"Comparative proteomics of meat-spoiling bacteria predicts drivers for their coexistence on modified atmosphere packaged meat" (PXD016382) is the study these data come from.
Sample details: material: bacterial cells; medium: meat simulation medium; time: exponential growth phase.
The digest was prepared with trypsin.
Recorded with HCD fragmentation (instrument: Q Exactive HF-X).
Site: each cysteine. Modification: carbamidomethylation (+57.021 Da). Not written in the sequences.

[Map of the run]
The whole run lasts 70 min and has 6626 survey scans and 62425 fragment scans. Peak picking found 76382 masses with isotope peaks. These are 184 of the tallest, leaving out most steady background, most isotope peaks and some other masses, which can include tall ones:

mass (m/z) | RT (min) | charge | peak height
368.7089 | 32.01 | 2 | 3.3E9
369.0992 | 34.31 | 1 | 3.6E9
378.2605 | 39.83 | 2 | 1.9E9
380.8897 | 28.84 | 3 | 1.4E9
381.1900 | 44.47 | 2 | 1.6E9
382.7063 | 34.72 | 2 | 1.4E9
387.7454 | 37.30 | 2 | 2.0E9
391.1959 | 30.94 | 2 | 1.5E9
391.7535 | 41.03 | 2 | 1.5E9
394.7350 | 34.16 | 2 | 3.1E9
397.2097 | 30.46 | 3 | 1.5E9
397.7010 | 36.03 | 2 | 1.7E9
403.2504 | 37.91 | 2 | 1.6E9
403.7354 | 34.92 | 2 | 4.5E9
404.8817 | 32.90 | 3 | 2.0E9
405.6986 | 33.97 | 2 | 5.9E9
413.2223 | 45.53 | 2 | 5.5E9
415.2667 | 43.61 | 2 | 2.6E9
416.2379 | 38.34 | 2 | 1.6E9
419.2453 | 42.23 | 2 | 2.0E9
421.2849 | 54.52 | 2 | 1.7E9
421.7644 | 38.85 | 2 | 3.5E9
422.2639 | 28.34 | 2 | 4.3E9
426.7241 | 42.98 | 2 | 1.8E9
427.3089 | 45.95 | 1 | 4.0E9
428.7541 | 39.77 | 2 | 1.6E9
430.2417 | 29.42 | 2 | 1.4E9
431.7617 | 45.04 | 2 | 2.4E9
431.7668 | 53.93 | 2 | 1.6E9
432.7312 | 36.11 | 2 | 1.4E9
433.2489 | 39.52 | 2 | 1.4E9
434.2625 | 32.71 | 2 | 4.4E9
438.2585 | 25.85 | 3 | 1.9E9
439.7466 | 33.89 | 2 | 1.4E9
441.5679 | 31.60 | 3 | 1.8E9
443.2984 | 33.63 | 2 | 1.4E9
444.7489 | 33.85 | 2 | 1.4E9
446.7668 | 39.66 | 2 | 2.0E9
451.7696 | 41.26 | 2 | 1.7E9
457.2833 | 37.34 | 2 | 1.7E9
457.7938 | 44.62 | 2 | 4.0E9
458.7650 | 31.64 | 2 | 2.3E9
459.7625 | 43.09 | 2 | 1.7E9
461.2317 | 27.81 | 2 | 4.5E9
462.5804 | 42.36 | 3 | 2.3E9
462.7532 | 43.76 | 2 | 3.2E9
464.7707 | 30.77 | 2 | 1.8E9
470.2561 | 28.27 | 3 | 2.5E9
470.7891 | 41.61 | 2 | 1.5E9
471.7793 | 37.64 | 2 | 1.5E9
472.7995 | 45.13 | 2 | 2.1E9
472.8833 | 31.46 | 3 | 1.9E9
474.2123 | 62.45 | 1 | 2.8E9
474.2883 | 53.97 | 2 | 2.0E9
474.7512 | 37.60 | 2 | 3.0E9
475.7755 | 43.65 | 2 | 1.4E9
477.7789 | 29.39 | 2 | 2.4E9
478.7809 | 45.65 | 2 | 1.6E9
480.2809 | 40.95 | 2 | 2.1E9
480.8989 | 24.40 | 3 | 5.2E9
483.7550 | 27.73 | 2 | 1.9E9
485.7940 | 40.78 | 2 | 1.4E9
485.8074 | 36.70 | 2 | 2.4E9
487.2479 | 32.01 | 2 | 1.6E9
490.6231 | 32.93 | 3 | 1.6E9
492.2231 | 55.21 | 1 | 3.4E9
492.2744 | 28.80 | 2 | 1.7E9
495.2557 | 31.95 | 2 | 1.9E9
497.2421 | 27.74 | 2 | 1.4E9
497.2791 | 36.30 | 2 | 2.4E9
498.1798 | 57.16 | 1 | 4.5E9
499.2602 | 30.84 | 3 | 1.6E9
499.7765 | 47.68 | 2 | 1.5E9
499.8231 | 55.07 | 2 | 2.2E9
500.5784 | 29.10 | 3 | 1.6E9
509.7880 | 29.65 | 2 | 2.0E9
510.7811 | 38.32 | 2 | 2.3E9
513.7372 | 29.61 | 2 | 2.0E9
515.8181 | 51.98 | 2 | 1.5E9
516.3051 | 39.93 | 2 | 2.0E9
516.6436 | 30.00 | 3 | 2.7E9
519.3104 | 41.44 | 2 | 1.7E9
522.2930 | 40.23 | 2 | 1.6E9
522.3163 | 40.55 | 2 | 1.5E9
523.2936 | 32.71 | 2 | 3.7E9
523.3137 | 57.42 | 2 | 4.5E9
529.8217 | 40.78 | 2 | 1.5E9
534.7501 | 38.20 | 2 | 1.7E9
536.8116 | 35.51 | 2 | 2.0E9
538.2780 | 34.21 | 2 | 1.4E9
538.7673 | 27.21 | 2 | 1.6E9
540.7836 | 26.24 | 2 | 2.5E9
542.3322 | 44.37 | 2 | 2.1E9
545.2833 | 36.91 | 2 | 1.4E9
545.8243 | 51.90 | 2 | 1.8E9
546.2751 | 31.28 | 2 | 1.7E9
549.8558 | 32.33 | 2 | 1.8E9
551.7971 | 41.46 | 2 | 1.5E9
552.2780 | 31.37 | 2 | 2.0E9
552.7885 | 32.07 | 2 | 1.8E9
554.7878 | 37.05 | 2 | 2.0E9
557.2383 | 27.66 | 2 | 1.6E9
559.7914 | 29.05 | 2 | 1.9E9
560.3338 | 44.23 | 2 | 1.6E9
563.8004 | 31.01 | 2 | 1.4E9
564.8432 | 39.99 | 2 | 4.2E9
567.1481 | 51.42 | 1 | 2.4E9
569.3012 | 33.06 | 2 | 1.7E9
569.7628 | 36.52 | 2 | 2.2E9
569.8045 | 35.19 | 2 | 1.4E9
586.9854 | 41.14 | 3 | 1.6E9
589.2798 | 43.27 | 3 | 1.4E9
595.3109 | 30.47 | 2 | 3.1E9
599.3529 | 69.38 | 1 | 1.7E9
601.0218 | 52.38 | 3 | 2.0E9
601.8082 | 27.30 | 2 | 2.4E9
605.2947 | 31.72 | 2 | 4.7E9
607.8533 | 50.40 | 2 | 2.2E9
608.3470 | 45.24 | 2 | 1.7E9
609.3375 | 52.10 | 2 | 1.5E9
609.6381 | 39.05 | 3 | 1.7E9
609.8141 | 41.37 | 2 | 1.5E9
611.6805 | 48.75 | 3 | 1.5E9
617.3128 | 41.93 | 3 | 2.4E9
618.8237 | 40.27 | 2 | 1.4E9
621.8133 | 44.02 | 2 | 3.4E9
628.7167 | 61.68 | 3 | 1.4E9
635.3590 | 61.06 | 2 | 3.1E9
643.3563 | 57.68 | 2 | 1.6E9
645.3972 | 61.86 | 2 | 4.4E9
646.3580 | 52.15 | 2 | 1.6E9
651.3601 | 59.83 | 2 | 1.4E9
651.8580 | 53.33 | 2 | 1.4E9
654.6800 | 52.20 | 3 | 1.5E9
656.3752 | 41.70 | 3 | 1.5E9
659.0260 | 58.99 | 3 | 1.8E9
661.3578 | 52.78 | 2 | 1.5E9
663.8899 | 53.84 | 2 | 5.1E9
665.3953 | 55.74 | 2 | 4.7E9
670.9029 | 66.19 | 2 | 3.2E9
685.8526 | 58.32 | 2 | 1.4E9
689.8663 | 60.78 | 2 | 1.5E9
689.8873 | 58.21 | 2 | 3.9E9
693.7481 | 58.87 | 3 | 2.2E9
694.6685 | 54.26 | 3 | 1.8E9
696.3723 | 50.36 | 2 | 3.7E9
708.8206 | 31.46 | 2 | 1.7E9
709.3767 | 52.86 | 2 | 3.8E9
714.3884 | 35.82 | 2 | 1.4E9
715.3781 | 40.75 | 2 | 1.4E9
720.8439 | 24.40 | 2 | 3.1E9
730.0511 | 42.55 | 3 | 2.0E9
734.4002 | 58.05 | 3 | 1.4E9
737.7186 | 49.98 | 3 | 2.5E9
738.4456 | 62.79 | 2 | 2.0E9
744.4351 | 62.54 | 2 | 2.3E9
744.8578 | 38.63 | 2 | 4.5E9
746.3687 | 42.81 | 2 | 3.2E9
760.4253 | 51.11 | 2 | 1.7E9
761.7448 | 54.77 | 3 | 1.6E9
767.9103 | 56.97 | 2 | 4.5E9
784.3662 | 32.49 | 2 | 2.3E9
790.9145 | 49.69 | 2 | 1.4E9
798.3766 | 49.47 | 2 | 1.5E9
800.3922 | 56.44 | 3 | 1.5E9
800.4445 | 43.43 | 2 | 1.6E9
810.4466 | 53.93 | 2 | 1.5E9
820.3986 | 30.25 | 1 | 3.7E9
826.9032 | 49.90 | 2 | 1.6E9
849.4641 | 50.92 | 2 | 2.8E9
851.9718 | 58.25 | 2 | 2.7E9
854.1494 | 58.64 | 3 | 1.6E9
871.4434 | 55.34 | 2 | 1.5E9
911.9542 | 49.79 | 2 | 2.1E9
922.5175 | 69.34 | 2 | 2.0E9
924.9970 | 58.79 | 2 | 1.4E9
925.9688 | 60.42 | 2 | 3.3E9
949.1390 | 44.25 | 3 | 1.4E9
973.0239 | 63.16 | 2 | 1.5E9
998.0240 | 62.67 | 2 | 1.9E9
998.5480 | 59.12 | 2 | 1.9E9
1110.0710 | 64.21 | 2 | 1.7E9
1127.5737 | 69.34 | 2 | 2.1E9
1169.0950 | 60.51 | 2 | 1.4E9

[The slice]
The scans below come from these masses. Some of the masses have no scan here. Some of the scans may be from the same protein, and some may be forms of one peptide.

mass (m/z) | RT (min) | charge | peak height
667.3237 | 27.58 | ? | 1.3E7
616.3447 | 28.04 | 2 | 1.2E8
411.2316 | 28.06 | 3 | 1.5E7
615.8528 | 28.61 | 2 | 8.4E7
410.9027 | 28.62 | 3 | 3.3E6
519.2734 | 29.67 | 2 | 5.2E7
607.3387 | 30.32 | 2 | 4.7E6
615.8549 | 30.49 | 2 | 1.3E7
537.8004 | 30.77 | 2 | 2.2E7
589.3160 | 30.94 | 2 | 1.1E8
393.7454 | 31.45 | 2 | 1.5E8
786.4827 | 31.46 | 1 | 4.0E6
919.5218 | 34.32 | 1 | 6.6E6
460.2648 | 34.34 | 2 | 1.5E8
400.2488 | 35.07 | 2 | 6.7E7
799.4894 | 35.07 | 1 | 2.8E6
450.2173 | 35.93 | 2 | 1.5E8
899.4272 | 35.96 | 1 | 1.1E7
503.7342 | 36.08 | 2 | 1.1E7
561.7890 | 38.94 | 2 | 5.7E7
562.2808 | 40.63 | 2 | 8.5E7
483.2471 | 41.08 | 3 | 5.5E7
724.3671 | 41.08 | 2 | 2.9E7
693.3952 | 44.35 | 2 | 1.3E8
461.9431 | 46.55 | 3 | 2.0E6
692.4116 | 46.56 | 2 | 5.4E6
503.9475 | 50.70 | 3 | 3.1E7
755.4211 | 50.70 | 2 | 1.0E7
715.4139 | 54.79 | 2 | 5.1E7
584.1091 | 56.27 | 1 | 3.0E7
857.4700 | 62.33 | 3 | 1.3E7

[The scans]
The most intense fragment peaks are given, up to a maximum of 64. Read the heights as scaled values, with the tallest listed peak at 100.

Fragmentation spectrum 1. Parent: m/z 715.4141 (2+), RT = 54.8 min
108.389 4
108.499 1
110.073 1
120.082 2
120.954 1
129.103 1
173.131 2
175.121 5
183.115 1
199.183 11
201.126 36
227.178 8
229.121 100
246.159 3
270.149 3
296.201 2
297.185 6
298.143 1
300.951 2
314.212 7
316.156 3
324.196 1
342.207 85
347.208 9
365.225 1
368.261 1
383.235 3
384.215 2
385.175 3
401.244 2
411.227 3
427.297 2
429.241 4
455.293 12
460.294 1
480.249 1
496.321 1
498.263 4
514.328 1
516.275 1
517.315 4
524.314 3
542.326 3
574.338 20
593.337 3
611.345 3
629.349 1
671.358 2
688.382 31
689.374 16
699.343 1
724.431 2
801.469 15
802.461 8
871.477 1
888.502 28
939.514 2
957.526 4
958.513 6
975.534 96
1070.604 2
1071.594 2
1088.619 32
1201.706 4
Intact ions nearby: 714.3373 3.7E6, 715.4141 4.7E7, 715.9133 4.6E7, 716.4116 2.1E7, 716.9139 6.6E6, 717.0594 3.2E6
Proposed peptides:
* DLLISSINGGITAR, probability 99%
Assignments: 175.121 (y1); 246.159 (y2); 347.208 (y3); 460.294 (y4); 517.315 (y5); 574.338 (y6); 688.382 (y7); 801.469 (y8); 888.502 (y9); 975.534 (y10); 1088.619 (y11); 1201.706 (y12); 229.121 (b2); 342.207 (b3); 455.293 (b4); 542.326 (b5); 671.358 (y7-17); 871.477 (y9-17); 957.526 (y10-18); 958.513 (y10-17); 1070.604 (y11-18); 1071.594 (y11-17); 324.196 (b3-18); 524.314 (b5-18); 611.345 (b6-18); 724.431 (b7-18); 201.126 (a2); 314.212 (a3); 427.297 (a4); 514.328 (a5); 199.183 (internal LL-28); 227.178 (internal LL); 401.244 (internal LISS)

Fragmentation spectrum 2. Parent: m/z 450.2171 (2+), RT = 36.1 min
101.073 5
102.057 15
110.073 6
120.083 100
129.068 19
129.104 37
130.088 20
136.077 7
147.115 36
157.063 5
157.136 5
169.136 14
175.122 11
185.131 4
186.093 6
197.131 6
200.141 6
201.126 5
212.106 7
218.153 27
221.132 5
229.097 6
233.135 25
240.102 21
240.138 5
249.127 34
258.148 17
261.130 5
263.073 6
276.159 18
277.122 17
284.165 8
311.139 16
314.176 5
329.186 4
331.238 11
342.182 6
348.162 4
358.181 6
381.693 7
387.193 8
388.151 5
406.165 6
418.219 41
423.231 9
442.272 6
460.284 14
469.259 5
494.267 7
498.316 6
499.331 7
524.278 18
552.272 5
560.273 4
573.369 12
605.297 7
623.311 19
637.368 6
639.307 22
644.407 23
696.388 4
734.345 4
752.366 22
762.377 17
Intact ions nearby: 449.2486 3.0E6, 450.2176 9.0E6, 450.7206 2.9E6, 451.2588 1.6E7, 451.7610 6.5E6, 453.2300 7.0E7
Proposed peptides:
* FEEFEAK, probability 85%
Assignments: 147.115 (y1); 218.153 (y2); 494.267 (y4); 623.311 (y5); 277.122 (b2); 406.165 (b3); 129.104 (y1-18); 130.088 (y1-17); 200.141 (y2-18); 201.126 (y2-17); 329.186 (y3-18); 605.297 (y5-18); 734.345 (y6-18); 388.151 (b3-18); 249.127 (a2); 348.162 (internal FEA); 102.057 (E immonium); 120.083 (F immonium)

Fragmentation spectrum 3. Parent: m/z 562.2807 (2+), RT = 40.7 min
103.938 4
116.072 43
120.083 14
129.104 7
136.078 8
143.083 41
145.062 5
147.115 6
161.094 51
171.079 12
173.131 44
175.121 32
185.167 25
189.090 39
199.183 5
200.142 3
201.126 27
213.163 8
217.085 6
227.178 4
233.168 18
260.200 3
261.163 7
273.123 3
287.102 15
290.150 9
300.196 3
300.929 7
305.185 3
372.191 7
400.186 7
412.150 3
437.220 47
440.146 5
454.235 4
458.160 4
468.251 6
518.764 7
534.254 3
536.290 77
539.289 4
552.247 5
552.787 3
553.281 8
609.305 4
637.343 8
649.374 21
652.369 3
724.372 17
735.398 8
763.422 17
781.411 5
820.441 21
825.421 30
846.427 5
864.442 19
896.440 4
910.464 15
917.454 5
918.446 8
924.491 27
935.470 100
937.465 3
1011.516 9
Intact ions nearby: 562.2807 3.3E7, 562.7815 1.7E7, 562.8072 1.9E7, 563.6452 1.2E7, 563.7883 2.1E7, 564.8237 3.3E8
Proposed peptides:
* STN(+0.98)GNIVFDR, probability 99%
Assignments: 175.121 (y1); 290.150 (y2); 437.220 (y3); 536.290 (y4); 649.374 (y5); 763.422 (y6); 820.441 (y7); 935.470 (y8); 518.764 (y9^2); 189.090 (b2); 273.123 (y2-17); 917.454 (y8-18); 918.446 (y8-17); 171.079 (b2-18); 458.160 (b5-17); 161.094 (a2); 185.167 (internal IV-28); 213.163 (internal IV); 217.085 (internal TN(+0.98)); 287.102 (internal N(+0.98)GN); 400.186 (internal N(+0.98)GNI); 120.083 (F immonium)

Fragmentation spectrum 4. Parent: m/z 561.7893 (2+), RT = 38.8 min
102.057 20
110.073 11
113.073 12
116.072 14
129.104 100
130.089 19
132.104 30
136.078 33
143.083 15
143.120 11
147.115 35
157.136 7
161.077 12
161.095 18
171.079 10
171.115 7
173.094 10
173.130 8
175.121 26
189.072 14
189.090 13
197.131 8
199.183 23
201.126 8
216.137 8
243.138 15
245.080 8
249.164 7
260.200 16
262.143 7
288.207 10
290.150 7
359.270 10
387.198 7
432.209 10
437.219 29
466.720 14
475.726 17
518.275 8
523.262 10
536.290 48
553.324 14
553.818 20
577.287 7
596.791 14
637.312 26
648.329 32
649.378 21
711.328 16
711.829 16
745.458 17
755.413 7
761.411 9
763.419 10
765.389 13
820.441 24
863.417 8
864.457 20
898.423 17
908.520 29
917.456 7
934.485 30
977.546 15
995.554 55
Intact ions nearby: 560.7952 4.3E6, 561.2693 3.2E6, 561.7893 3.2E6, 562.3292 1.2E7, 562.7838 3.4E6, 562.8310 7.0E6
Compared with scan 3, the neutral mass is about 0.98 Da lighter. Shared peaks include scan 3's b2, y1, y2, y3, y4, y5, y6 and y7. Shifted by that mass, divided by the ion's charge: that scan's y8 to 934.485, y9^2 to 518.275.
Proposed peptides:
* STNGNIVFDR, probability 99%
Assignments: 175.121 (y1); 290.150 (y2); 437.219 (y3); 536.290 (y4); 649.378 (y5); 763.419 (y6); 820.441 (y7); 934.485 (y8); 518.275 (y9^2); 189.090 (b2); 917.456 (y8-17); 171.079 (b2-18); 161.095 (a2)
Apparently also in the isolation window: KSYGSLEVLK [z=2] - 147.115 (y1); 216.137 (b2); 260.200 (y2); 359.270 (y3); 523.262 (b5); 745.458 (y7); 765.389 (b7); 864.457 (b8); 908.520 (y8); 977.546 (b9); 995.554 (y9)

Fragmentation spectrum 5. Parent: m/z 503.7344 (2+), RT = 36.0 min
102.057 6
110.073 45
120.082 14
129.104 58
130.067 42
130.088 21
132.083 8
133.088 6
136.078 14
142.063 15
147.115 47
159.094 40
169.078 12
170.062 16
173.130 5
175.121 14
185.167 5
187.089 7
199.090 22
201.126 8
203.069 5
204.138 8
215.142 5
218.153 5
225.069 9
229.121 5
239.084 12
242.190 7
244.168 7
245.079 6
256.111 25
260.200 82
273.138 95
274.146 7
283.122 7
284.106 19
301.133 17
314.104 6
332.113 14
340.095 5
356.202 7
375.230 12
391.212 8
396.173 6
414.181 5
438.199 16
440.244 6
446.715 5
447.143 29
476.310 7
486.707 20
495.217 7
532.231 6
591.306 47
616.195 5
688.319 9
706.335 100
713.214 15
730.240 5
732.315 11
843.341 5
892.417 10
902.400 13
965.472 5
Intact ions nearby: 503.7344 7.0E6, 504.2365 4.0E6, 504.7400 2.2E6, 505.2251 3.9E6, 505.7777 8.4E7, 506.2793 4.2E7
Proposed peptides:
* NWDSEDIK, probability 99%
Assignments: 147.115 (y1); 260.200 (y2); 375.230 (y3); 591.306 (y5); 706.335 (y6); 892.417 (y7); 446.715 (y7^2); 301.133 (b2); 129.104 (y1-18); 130.088 (y1-17); 242.190 (y2-18); 688.319 (y6-18); 438.199 (y7-17^2); 283.122 (b2-18); 284.106 (b2-17); 730.240 (b6-17); 273.138 (a2); 495.217 (parent-17^2); 201.126 (internal DI-28); 203.069 (internal DS); 229.121 (internal DI); 245.079 (internal ED); 314.104 (internal DSE-18); 332.113 (internal DSE); 447.143 (internal DSED); 102.057 (E immonium); 159.094 (W immonium)

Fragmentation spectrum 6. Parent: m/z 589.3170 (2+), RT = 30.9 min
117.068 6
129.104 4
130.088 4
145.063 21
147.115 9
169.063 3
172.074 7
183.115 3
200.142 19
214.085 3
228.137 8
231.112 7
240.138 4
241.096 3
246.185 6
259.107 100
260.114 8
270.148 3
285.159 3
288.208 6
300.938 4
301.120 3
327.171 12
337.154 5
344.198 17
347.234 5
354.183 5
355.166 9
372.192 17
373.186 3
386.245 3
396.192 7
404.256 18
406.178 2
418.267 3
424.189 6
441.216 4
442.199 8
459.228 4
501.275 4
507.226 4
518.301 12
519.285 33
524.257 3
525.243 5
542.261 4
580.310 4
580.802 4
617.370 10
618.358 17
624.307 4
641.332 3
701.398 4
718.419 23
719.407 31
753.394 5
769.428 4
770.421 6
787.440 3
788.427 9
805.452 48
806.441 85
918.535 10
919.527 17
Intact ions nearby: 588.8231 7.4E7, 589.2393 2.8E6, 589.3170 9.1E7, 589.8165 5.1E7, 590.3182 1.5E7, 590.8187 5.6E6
Proposed peptides:
* SGNLSTVN(+0.98)GTVK, probability 95%
Assignments: 147.115 (y1); 246.185 (y2); 347.234 (y3); 404.256 (y4); 519.285 (y5); 618.358 (y6); 719.407 (y7); 806.441 (y8); 919.527 (y9); 145.063 (b2); 259.107 (b3); 372.192 (b4); 459.228 (b5); 129.104 (y1-18); 130.088 (y1-17); 386.245 (y4-18); 501.275 (y5-18); 701.398 (y7-18); 788.427 (y8-18); 241.096 (b3-18); 354.183 (b4-18); 355.166 (b4-17); 441.216 (b5-18); 442.199 (b5-17); 542.261 (b6-18); 641.332 (b7-18); 117.068 (a2); 231.112 (a3); 344.198 (a4); 580.310 (parent-18^2); 580.802 (parent-17^2); 172.074 (internal GN); 200.142 (internal NL-28); 228.137 (internal NL); 285.159 (internal GNL)

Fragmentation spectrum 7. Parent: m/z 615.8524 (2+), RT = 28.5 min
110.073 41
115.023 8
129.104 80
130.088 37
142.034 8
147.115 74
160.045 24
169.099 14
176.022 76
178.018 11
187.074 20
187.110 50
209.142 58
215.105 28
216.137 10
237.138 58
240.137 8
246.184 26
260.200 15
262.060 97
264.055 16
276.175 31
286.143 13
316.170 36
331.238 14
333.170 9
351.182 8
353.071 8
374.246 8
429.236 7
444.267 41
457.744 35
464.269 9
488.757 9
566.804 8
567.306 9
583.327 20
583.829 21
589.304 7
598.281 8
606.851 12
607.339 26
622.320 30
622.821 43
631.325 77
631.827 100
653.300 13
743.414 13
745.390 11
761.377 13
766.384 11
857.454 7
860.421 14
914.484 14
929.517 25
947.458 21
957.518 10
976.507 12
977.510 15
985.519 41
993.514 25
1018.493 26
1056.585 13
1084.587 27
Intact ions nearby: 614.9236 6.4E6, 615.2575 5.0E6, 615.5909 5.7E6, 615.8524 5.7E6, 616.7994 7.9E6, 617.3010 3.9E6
Proposed peptides:
* RLEASSVNGAVK, probability 90%
Assignments: 147.115 (y1); 246.184 (y2); 374.246 (y4); 743.414 (b7); 857.454 (b8); 429.236 (b8^2); 914.484 (b9); 457.744 (b9^2); 985.519 (b10); 1084.587 (b11); 129.104 (y1-18); 130.088 (y1-17); 1056.585 (y11-18); 957.518 (a10); 606.851 (parent-18^2); 607.339 (parent-17^2)
Apparently also in the isolation window: HVNIISSGGM(+15.99)AK [z=2] - 237.138 (b2); 351.182 (b3); 464.269 (b4); 653.300 (y7); 766.384 (y8); 993.514 (y10)

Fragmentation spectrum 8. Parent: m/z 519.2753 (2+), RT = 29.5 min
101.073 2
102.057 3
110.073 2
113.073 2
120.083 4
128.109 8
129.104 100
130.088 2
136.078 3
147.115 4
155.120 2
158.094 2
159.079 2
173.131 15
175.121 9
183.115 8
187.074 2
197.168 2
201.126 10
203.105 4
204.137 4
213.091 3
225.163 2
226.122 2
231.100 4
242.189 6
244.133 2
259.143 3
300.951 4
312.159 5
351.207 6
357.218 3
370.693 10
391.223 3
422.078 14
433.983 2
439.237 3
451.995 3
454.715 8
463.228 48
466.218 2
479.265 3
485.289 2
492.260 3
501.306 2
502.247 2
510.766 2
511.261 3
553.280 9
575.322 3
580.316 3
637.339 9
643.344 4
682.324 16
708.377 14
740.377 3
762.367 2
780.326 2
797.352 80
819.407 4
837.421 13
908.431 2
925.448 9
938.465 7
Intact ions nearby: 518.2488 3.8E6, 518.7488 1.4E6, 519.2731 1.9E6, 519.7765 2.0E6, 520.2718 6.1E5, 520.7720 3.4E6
Proposed peptides:
* VTEAGTQFGK, probability 99%
Assignments: 147.115 (y1); 204.137 (y2); 351.207 (y3); 479.265 (y4); 580.316 (y5); 637.339 (y6); 708.377 (y7); 837.421 (y8); 938.465 (y9); 201.126 (b2); 129.104 (y1-18); 130.088 (y1-17); 819.407 (y8-18); 183.115 (b2-18); 312.159 (b3-18); 173.131 (a2); 101.073 (Q immonium); 102.057 (E immonium); 120.083 (F immonium)

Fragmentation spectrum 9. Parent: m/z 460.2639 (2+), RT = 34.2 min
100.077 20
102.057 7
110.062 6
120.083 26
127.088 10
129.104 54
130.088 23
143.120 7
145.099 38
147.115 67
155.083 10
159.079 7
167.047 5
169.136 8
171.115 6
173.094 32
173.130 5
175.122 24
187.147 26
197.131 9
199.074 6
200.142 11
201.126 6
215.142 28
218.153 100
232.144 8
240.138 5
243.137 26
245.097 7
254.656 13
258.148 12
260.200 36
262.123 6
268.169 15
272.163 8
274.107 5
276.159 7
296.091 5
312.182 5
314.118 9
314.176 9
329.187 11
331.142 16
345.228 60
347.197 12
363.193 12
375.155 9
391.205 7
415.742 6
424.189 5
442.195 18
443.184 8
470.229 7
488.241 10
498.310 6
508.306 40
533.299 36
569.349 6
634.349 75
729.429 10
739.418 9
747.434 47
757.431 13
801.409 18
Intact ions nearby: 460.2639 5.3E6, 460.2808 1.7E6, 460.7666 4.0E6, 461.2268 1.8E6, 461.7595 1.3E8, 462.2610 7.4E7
Proposed peptides:
* ATLTGTDLK, probability 99%
Assignments: 147.115 (y1); 260.200 (y2); 533.299 (y5); 634.349 (y6); 747.434 (y7); 173.094 (b2); 129.104 (y1-18); 130.088 (y1-17); 258.148 (y5-18^2); 729.429 (y7-18); 415.742 (y8-18^2); 155.083 (b2-18); 268.169 (b3-18); 145.099 (a2); 272.163 (internal LTG); 274.107 (internal GTD); 375.155 (internal TGTD)

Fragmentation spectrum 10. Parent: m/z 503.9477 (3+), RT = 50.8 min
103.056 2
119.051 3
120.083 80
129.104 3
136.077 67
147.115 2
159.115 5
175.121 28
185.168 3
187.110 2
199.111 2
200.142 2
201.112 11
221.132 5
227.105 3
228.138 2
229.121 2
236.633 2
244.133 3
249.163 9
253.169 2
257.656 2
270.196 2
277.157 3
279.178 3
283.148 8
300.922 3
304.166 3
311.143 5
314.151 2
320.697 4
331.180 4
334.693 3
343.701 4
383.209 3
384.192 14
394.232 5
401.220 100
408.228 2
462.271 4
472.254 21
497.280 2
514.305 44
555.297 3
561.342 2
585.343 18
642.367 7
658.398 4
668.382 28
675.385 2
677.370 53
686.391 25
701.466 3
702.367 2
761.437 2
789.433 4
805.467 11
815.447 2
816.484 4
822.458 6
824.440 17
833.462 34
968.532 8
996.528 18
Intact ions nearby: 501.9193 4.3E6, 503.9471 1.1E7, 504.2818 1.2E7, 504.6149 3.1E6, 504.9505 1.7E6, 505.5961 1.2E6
Proposed peptides:
* IRSDLTFYLPER, probability 99%
Assignments: 175.121 (y1); 304.166 (y2); 401.220 (y3); 201.112 (y3^2); 514.305 (y4); 257.656 (y4^2); 677.370 (y5); 824.440 (y6); 270.196 (b2); 472.254 (b4); 236.633 (b4^2); 585.343 (b5); 686.391 (b6); 343.701 (b6^2); 833.462 (b7); 996.528 (b8); 383.209 (y3-18); 384.192 (y3-17); 497.280 (y4-17); 253.169 (b2-17); 668.382 (b6-18); 334.693 (b6-18^2); 815.447 (b7-18); 408.228 (b7-18^2); 658.398 (a6); 805.467 (a7); 968.532 (a8); 199.111 (internal PE-28); 227.105 (internal PE); 229.121 (internal DL); 249.163 (internal YL-28); 277.157 (internal YL); 283.148 (internal FY-28); 311.143 (internal FY); 120.083 (F immonium); 136.077 (Y immonium)

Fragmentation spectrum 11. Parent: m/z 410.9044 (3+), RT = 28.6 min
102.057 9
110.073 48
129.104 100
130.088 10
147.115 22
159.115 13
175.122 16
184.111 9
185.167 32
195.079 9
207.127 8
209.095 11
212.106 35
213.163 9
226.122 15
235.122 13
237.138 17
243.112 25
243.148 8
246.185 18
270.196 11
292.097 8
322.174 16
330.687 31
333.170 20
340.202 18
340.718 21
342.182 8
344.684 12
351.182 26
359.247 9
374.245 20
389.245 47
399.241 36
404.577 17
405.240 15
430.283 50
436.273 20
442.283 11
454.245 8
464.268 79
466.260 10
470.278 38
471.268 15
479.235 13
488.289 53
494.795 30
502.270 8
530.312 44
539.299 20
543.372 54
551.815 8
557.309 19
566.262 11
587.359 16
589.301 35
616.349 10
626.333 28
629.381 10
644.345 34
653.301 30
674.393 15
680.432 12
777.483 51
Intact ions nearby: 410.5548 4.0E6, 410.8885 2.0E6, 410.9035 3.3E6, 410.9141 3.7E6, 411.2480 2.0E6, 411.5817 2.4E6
Same neutral mass as scan 7, at another charge and at about the same time. Shared peaks include that scan's y1, y2 and y4.
Proposed peptides:
* RLEASSVNGAVK, probability 99%
Assignments: 147.115 (y1); 246.185 (y2); 159.115 (y3^2); 374.245 (y4); 488.289 (y5); 587.359 (y6); 674.393 (y7); 270.196 (b2); 399.241 (b3); 470.278 (b4); 557.309 (b5); 644.345 (b6); 129.104 (y1-18); 130.088 (y1-17); 539.299 (b5-18); 626.333 (b6-18); 442.283 (a4); 616.349 (a6); 243.112 (internal NGA); 342.182 (internal VNGA); 102.057 (E immonium)
Apparently also in the isolation window: KNPNPHLAIAR [z=3] - 175.122 (y1); 243.148 (b2); 340.202 (b3); 359.247 (y3); 430.283 (y4); 454.245 (b4); 543.372 (y5); 680.432 (y6); 777.483 (y7)

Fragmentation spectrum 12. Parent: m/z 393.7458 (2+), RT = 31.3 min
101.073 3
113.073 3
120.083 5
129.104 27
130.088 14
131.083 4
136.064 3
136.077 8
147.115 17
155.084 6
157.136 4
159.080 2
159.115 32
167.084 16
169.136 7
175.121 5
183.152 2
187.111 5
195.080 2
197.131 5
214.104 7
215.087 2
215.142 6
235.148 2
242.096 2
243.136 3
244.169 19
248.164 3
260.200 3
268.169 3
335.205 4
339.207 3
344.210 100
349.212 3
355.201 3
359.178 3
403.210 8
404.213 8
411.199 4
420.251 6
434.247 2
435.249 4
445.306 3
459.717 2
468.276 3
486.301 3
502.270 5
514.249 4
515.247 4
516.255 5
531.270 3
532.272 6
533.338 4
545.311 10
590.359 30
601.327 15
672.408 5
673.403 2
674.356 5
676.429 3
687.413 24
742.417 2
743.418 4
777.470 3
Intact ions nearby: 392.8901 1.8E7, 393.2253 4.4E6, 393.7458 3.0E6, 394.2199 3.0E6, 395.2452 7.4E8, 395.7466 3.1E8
Proposed peptides:
* VPGLATTK, probability 99%
Assignments: 147.115 (y1); 248.164 (y2); 349.212 (y3); 420.251 (y4); 533.338 (y5); 590.359 (y6); 687.413 (y7); 344.210 (y7^2); 197.131 (b2); 129.104 (y1-18); 130.088 (y1-17); 335.205 (y7-18^2); 169.136 (a2); 155.084 (internal PG); 268.169 (internal PGL); 339.207 (internal PGLA)

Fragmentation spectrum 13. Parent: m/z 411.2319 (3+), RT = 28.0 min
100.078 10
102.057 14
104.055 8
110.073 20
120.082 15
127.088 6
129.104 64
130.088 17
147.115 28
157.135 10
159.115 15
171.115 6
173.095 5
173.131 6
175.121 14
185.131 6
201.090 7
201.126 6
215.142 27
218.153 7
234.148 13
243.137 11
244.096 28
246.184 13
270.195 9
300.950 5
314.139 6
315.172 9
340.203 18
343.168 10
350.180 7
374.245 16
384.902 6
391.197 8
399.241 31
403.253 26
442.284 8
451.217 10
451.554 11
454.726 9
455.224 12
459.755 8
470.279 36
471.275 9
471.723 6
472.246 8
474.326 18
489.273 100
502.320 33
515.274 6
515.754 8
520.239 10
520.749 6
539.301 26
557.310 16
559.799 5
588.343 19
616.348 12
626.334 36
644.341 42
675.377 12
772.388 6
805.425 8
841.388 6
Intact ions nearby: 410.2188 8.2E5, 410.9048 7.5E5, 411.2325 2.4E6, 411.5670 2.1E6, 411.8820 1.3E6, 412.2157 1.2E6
Compared with scan 11, this peptide measures about 0.98 Da heavier. The peaks in common include scan 11's b3, b4, b5, b6, y1, y2, y3^2 and y4. Moved by the same mass: that scan's y5 to 489.273, y6 to 588.343, y7 to 675.377.
Proposed peptides:
* RLEASSVN(+0.98)GAVK, probability 98%
Assignments: 147.115 (y1); 246.184 (y2); 159.115 (y3^2); 374.245 (y4); 489.273 (y5); 588.343 (y6); 675.377 (y7); 270.195 (b2); 399.241 (b3); 470.279 (b4); 557.310 (b5); 644.341 (b6); 129.104 (y1-18); 130.088 (y1-17); 472.246 (y5-17); 127.088 (b2-17^2); 539.301 (b5-18); 626.334 (b6-18); 442.284 (a4); 616.348 (parent^2); 171.115 (internal AV); 173.095 (internal EA-28); 201.090 (internal EA); 215.142 (internal LE-28); 243.137 (internal LE); 244.096 (internal N(+0.98)GA); 343.168 (internal VN(+0.98)GA); 102.057 (E immonium)

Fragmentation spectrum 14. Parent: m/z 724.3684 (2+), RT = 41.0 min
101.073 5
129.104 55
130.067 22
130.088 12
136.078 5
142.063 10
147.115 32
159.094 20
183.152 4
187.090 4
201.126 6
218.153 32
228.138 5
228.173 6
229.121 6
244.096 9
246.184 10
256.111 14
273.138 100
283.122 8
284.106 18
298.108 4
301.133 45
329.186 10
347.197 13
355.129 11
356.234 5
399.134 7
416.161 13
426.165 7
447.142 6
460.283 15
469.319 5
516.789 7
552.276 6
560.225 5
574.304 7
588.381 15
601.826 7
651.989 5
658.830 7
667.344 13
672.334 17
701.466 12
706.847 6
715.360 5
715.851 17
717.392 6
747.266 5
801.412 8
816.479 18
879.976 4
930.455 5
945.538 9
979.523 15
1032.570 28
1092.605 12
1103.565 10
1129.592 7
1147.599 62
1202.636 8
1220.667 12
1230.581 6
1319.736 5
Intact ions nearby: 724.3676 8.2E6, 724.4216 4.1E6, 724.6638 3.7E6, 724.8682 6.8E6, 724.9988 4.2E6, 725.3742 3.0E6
Against scan 5, this peptide measures about 441.27 Da heavier. Shared peaks include that scan's b2 and y1. Moved by the same mass, divided by the ion's charge: that scan's y2 to 701.466 (y6 here), y5 to 1032.570 (y9 here), y6 to 1147.599 (y10 here), y7^2 to 667.344 (y11^2 here).
Proposed peptides:
* NWDSEDIKIEAK, probability 99%
Assignments: 147.115 (y1); 218.153 (y2); 347.197 (y3); 460.283 (y4); 588.381 (y5); 701.466 (y6); 945.538 (y8); 1032.570 (y9); 516.789 (y9^2); 1147.599 (y10); 574.304 (y10^2); 667.344 (y11^2); 301.133 (b2); 416.161 (b3); 747.266 (b6); 1230.581 (b10); 129.104 (y1-18); 130.088 (y1-17); 201.126 (y2-17); 329.186 (y3-18); 1129.592 (y10-18); 658.830 (y11-17^2); 283.122 (b2-18); 284.106 (b2-17); 399.134 (b3-17); 273.138 (a2); 715.360 (parent-18^2); 715.851 (parent-17^2); 229.121 (internal DI); 447.142 (internal DSED); 159.094 (W immonium)
Apparently also in the isolation window: KVQLYVENEVVK [z=2] - 228.173 (b2); 246.184 (y2); 356.234 (b3); 469.319 (b4); 717.392 (y6); 979.523 (y8); 1092.605 (y9); 1220.667 (y10); 1319.736 (y11)

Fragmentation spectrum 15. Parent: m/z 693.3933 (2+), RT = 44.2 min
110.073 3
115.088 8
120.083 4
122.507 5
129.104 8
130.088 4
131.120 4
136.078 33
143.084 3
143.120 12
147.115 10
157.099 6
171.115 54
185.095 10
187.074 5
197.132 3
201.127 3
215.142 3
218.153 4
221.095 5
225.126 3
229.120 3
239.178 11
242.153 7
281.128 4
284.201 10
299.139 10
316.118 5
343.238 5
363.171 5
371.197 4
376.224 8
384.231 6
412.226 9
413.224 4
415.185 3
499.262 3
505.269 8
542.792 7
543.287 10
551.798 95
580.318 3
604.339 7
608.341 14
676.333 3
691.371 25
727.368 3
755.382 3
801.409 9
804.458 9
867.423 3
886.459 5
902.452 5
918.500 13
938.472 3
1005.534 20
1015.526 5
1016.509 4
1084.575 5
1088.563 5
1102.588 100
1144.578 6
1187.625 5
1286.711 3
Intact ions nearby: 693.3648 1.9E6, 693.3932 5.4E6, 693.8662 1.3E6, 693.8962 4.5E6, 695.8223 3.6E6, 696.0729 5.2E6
Proposed peptides:
* VAIPSNLSVEGTAK, probability 99%
Assignments: 147.115 (y1); 218.153 (y2); 376.224 (y4); 505.269 (y5); 604.339 (y6); 691.371 (y7); 804.458 (y8); 918.500 (y9); 1005.534 (y10); 1102.588 (y11); 551.798 (y11^2); 608.341 (y12^2); 1286.711 (y13); 171.115 (b2); 284.201 (b3); 129.104 (y1-18); 130.088 (y1-17); 201.127 (y2-17); 1084.575 (y11-18); 542.792 (y11-18^2); 543.287 (y11-17^2); 143.120 (a2); 157.099 (internal PS-28); 185.095 (internal PS); 187.074 (internal EG); 229.120 (internal VE); 281.128 (internal PSN-18); 299.139 (internal PSN); 412.226 (internal IPSN); 499.262 (internal PSNLS)
Apparently also in the isolation window: LQELFDVQHEK [z=2] - 242.153 (b2); 371.197 (b3); 755.382 (y6); 902.452 (y7); 1144.578 (y9)

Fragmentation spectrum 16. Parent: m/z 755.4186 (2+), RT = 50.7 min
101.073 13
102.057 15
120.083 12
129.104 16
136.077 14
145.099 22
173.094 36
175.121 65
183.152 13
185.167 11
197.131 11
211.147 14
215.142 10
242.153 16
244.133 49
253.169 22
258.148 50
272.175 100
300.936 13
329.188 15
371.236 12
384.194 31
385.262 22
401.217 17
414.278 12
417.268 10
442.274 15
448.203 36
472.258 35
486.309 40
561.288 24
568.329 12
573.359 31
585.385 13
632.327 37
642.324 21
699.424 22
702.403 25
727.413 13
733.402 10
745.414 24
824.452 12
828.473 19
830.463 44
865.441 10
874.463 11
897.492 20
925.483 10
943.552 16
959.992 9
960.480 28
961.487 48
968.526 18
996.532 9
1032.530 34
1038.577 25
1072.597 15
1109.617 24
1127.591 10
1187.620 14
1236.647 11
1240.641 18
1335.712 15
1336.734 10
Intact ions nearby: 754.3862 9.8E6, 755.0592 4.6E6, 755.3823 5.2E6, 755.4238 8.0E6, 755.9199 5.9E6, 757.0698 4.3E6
The same neutral mass as scan 10, in a different charge state and at about the same time. The peaks in common include scan 10's b4, b8, y1 and y3.
Proposed peptides:
* IRSDLTFYLPER, probability 99%
Assignments: 175.121 (y1); 401.217 (y3); 925.483 (y7); 1038.577 (y8); 1240.641 (y10); 472.258 (b4); 996.532 (b8); 1109.617 (b9); 1335.712 (b11); 384.194 (y3-17); 253.169 (b2-17); 102.057 (E immonium); 120.083 (F immonium); 136.077 (Y immonium)

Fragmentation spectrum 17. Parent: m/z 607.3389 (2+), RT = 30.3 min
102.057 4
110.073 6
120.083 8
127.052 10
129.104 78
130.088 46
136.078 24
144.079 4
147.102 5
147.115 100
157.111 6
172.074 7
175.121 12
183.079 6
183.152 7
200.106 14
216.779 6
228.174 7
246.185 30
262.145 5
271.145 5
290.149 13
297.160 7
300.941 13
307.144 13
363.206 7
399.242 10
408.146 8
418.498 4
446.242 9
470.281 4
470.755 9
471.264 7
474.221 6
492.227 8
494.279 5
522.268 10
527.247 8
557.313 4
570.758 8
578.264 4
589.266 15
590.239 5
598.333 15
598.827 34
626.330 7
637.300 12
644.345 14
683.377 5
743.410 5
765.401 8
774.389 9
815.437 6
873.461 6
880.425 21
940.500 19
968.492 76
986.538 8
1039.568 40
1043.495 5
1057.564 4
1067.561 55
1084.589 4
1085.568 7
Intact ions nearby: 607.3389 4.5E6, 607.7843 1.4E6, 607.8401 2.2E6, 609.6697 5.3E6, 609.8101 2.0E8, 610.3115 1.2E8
Against scan 7, this peptide measures about 17.03 Da lighter. The peaks in common include scan 7's b7, y1 and y2. Shifted by that mass: that scan's b10 to 968.492, b11 to 1067.561.
Proposed peptides:
* RLEASSVN(-17.03)GAVK, probability 70%
Assignments: 147.115 (y1); 246.185 (y2); 471.264 (y5); 815.437 (y9); 1057.564 (y11); 399.242 (b3); 470.281 (b4); 557.313 (b5); 644.345 (b6); 743.410 (b7); 968.492 (b10); 1067.561 (b11); 129.104 (y1-18); 130.088 (y1-17); 228.174 (y2-18); 1039.568 (y11-18); 626.330 (b6-18); 363.206 (b7-18^2); 880.425 (b9-17); 940.500 (a10); 598.333 (parent-18^2); 598.827 (parent-17^2); 102.057 (E immonium)

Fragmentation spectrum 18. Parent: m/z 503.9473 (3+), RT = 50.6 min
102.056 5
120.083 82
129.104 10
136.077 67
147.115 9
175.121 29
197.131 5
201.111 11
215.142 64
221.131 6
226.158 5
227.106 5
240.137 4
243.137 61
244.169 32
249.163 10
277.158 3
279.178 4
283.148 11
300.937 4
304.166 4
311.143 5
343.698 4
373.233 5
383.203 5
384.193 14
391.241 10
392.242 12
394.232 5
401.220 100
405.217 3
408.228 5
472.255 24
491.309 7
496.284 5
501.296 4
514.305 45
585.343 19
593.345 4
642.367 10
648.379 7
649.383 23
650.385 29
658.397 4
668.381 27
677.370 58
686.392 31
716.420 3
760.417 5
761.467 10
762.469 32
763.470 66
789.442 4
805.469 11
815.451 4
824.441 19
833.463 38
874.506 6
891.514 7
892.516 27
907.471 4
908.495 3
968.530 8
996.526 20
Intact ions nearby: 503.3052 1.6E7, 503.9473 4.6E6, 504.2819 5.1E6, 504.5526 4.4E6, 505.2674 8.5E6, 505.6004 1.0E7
The same precursor as scan 10 and at about the same time. Shared peaks include scan 10's b8, y1, y2, y3, y3^2, y4, y5 and y6.
Proposed peptides:
* IRSDLTFYLPER, probability 99%
Assignments: 175.121 (y1); 304.166 (y2); 401.220 (y3); 201.111 (y3^2); 514.305 (y4); 677.370 (y5); 824.441 (y6); 472.255 (b4); 585.343 (b5); 686.392 (b6); 343.698 (b6^2); 833.463 (b7); 996.526 (b8); 384.193 (y3-17); 907.471 (y7-18); 668.381 (b6-18); 815.451 (b7-18); 408.228 (b7-18^2); 658.397 (a6); 805.469 (a7); 968.530 (a8); 197.131 (internal LT-18); 215.142 (internal LT); 227.106 (internal PE); 249.163 (internal YL-28); 277.158 (internal YL); 283.148 (internal FY-28); 311.143 (internal FY); 102.056 (E immonium); 120.083 (F immonium); 136.077 (Y immonium)

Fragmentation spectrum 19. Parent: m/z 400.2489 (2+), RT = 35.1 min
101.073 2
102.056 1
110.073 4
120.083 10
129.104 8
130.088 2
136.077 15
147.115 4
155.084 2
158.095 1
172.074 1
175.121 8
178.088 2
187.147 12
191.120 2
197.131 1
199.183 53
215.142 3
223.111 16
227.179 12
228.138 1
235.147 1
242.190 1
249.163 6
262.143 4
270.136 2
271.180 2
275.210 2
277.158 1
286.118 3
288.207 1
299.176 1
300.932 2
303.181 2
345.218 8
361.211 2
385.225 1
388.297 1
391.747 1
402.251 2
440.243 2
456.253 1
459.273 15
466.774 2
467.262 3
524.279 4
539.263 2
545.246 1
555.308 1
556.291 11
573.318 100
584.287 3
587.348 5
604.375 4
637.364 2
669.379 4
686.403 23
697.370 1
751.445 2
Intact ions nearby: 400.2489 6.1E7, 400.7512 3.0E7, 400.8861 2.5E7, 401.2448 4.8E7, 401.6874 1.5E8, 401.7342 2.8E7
Proposed peptides:
* LLNGNLR, probability 99%
Assignments: 175.121 (y1); 288.207 (y2); 402.251 (y3); 459.273 (y4); 573.318 (y5); 686.403 (y6); 227.179 (b2); 158.095 (y1-17); 271.180 (y2-17); 385.225 (y3-17); 556.291 (y5-17); 669.379 (y6-17); 199.183 (a2); 172.074 (internal NG); 228.138 (internal LN); 286.118 (internal NGN)

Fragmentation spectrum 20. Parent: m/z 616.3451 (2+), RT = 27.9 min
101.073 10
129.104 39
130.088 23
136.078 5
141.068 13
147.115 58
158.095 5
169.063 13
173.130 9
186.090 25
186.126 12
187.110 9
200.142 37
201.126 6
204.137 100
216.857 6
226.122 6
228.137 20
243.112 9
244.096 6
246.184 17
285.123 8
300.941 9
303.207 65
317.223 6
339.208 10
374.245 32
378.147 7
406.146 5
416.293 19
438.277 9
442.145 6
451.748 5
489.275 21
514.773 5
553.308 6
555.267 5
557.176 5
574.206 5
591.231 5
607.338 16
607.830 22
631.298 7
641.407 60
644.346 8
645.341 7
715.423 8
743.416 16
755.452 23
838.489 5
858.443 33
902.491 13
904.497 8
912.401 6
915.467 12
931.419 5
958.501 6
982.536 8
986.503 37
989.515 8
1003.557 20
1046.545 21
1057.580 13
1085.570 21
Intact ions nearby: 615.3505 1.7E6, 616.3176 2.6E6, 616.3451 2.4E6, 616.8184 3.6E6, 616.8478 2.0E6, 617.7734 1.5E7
Same neutral mass as scan 13, in a different charge state and at about the same time. The peaks in common include that scan's b6, y1, y2, y4 and y5.
Proposed peptides:
* RLEASSVN(+0.98)GAVK, probability 99%
Assignments: 147.115 (y1); 246.184 (y2); 317.223 (y3); 374.245 (y4); 489.275 (y5); 644.346 (b6); 743.416 (b7); 858.443 (b8); 915.467 (b9); 986.503 (b10); 1085.570 (b11); 129.104 (y1-18); 130.088 (y1-17); 715.423 (a7); 1057.580 (a11); 607.338 (parent-18^2); 607.830 (parent-17^2); 228.137 (internal GAV); 244.096 (internal N(+0.98)GA)

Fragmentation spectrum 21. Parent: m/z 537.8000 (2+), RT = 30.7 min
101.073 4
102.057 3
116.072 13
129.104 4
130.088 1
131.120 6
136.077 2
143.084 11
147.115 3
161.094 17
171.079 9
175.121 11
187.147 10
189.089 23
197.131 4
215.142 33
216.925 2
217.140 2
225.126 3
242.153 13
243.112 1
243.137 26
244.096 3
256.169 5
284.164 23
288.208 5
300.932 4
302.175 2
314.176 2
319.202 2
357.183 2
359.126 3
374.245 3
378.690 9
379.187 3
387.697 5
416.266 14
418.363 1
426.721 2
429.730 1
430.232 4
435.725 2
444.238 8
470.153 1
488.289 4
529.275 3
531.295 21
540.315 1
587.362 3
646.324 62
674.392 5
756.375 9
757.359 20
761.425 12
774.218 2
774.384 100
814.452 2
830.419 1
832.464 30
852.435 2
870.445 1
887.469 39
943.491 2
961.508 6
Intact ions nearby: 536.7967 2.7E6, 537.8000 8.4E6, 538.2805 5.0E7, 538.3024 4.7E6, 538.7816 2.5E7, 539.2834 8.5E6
Compared with scan 11, this peptide measures about 156.11 Da lighter. Recurring here: that scan's y1, y4, y5, y6 and y7. Moved by the same mass: scan 11's b3 to 243.137 (b2 here), b4 to 314.176 (b3 here).
Proposed peptides:
* LEASSVNGAVK, probability 99%
Assignments: 147.115 (y1); 374.245 (y4); 488.289 (y5); 587.362 (y6); 674.392 (y7); 761.425 (y8); 832.464 (y9); 961.508 (y10); 243.137 (b2); 314.176 (b3); 129.104 (y1-18); 130.088 (y1-17); 814.452 (y9-18); 943.491 (y10-18); 225.126 (b2-18); 215.142 (a2); 243.112 (internal NGA); 102.057 (E immonium)
Apparently also in the isolation window: STIQDDQIR [z=2] - 175.121 (y1); 189.089 (b2); 288.208 (y2); 302.175 (b3); 416.266 (y3); 430.232 (b4); 531.295 (y4); 646.324 (y5); 774.384 (y6); 887.469 (y7)

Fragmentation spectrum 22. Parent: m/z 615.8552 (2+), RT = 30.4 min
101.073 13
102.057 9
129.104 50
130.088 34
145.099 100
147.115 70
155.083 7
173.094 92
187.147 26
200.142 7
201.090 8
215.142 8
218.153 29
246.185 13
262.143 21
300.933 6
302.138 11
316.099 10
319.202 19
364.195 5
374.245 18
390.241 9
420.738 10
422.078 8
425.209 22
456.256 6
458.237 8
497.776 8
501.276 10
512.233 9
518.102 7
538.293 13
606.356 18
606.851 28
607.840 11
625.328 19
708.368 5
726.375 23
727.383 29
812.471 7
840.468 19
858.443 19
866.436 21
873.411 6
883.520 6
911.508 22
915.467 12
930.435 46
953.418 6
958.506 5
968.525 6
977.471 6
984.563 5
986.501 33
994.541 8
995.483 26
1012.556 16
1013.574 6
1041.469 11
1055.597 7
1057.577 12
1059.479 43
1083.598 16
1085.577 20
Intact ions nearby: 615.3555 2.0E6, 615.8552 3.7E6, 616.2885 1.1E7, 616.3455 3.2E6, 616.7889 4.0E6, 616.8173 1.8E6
Proposed peptides:
* RIAEEAGLATAK selected as M+1, probability 80%
Assignments: 147.115 (y1); 218.153 (y2); 319.202 (y3); 390.241 (y4); 727.383 (b7); 364.195 (b7^2); 840.468 (b8); 420.738 (b8^2); 911.508 (b9); 456.256 (b9^2); 1012.556 (b10); 1083.598 (b11); 129.104 (y1-18); 130.088 (y1-17); 200.142 (y2-18); 1055.597 (y11-18); 994.541 (b10-18); 497.776 (b10-18^2); 812.471 (a8); 984.563 (a10); 102.057 (E immonium)

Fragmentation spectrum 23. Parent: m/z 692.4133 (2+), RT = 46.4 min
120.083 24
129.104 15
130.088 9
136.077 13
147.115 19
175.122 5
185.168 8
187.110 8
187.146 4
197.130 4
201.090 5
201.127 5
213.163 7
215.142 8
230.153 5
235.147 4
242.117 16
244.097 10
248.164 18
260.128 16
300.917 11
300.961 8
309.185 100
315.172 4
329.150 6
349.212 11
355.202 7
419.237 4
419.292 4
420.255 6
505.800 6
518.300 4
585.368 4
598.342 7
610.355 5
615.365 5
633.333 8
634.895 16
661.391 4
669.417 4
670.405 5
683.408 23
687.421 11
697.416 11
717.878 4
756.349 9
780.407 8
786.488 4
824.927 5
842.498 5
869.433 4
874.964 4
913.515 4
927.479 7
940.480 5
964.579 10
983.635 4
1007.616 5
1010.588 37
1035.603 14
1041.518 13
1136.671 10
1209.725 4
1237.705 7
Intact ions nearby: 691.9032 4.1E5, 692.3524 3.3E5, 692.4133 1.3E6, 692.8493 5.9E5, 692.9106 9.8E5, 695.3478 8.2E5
Relative to scan 12, the neutral mass is about 597.34 Da heavier. Shared peaks include that scan's y1, y2, y3 and y4.
Proposed peptides:
* DVNIRVPGLATTK, probability 99%
Assignments: 147.115 (y1); 248.164 (y2); 349.212 (y3); 420.255 (y4); 786.488 (y8); 634.895 (y12^2); 329.150 (b3); 598.342 (b5); 1035.603 (b10); 1237.705 (b12); 129.104 (y1-18); 130.088 (y1-17); 230.153 (y2-18); 610.355 (b12-18^2); 187.110 (a2); 1007.616 (a10); 683.408 (parent-18^2)

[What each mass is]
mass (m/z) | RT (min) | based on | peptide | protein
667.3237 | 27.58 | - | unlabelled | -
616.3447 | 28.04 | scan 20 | RLEASSVN(+0.98)GAVK | liaX
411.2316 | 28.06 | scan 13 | RLEASSVN(+0.98)GAVK | liaX
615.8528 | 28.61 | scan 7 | RLEASSVNGAVK | liaX
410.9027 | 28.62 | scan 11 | RLEASSVNGAVK | liaX
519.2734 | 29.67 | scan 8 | VTEAGTQFGK | liaX
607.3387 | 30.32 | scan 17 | RLEASSVN(-17.03)GAVK (uncertain) | liaX, if the peptide is right
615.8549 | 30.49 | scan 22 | RIAEEAGLATAK selected as M+1 (uncertain) | mnmA, if the peptide is right
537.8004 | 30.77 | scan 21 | LEASSVNGAVK | liaX
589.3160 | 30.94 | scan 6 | SGNLSTVN(+0.98)GTVK | liaX
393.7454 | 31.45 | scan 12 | VPGLATTK | liaX
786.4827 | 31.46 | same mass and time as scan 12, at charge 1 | VPGLATTK | liaX
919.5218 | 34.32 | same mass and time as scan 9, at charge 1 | ATLTGTDLK | liaX
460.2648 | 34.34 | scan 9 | ATLTGTDLK | liaX
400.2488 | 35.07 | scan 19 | LLNGNLR | liaX
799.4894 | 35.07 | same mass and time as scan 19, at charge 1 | LLNGNLR | liaX
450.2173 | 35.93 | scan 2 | FEEFEAK | liaX
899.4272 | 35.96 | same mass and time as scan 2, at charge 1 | FEEFEAK | liaX
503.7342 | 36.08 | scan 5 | NWDSEDIK | liaX
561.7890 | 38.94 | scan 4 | STNGNIVFDR | liaX
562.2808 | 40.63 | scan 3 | STN(+0.98)GNIVFDR | liaX
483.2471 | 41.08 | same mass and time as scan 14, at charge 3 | NWDSEDIKIEAK | liaX
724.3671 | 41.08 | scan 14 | NWDSEDIKIEAK | liaX
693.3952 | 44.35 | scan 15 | VAIPSNLSVEGTAK | liaX
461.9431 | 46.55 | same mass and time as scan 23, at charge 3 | DVNIRVPGLATTK | liaX
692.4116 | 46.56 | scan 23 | DVNIRVPGLATTK | liaX
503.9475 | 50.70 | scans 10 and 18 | IRSDLTFYLPER | liaX
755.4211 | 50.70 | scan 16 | IRSDLTFYLPER | liaX
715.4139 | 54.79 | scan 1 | DLLISSINGGITAR | liaX
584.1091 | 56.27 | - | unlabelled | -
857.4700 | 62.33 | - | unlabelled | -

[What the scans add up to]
- Scans 1, 2, 3, 4, 5, 6, 7, 8, 9, 10, 11, 12, 13, 14, 15, 16, 18, 19, 20, 21 and 23: 15 peptides of Daptomycin-sensing surface protein LiaX (liaX, A0AAW9JQL8). These scans cover residues 222-231, 248-260, 288-299, 337-348, 357-370, 376-385, 409-422 and 427-473 of its 528 residues. Scan 17 may belong here too.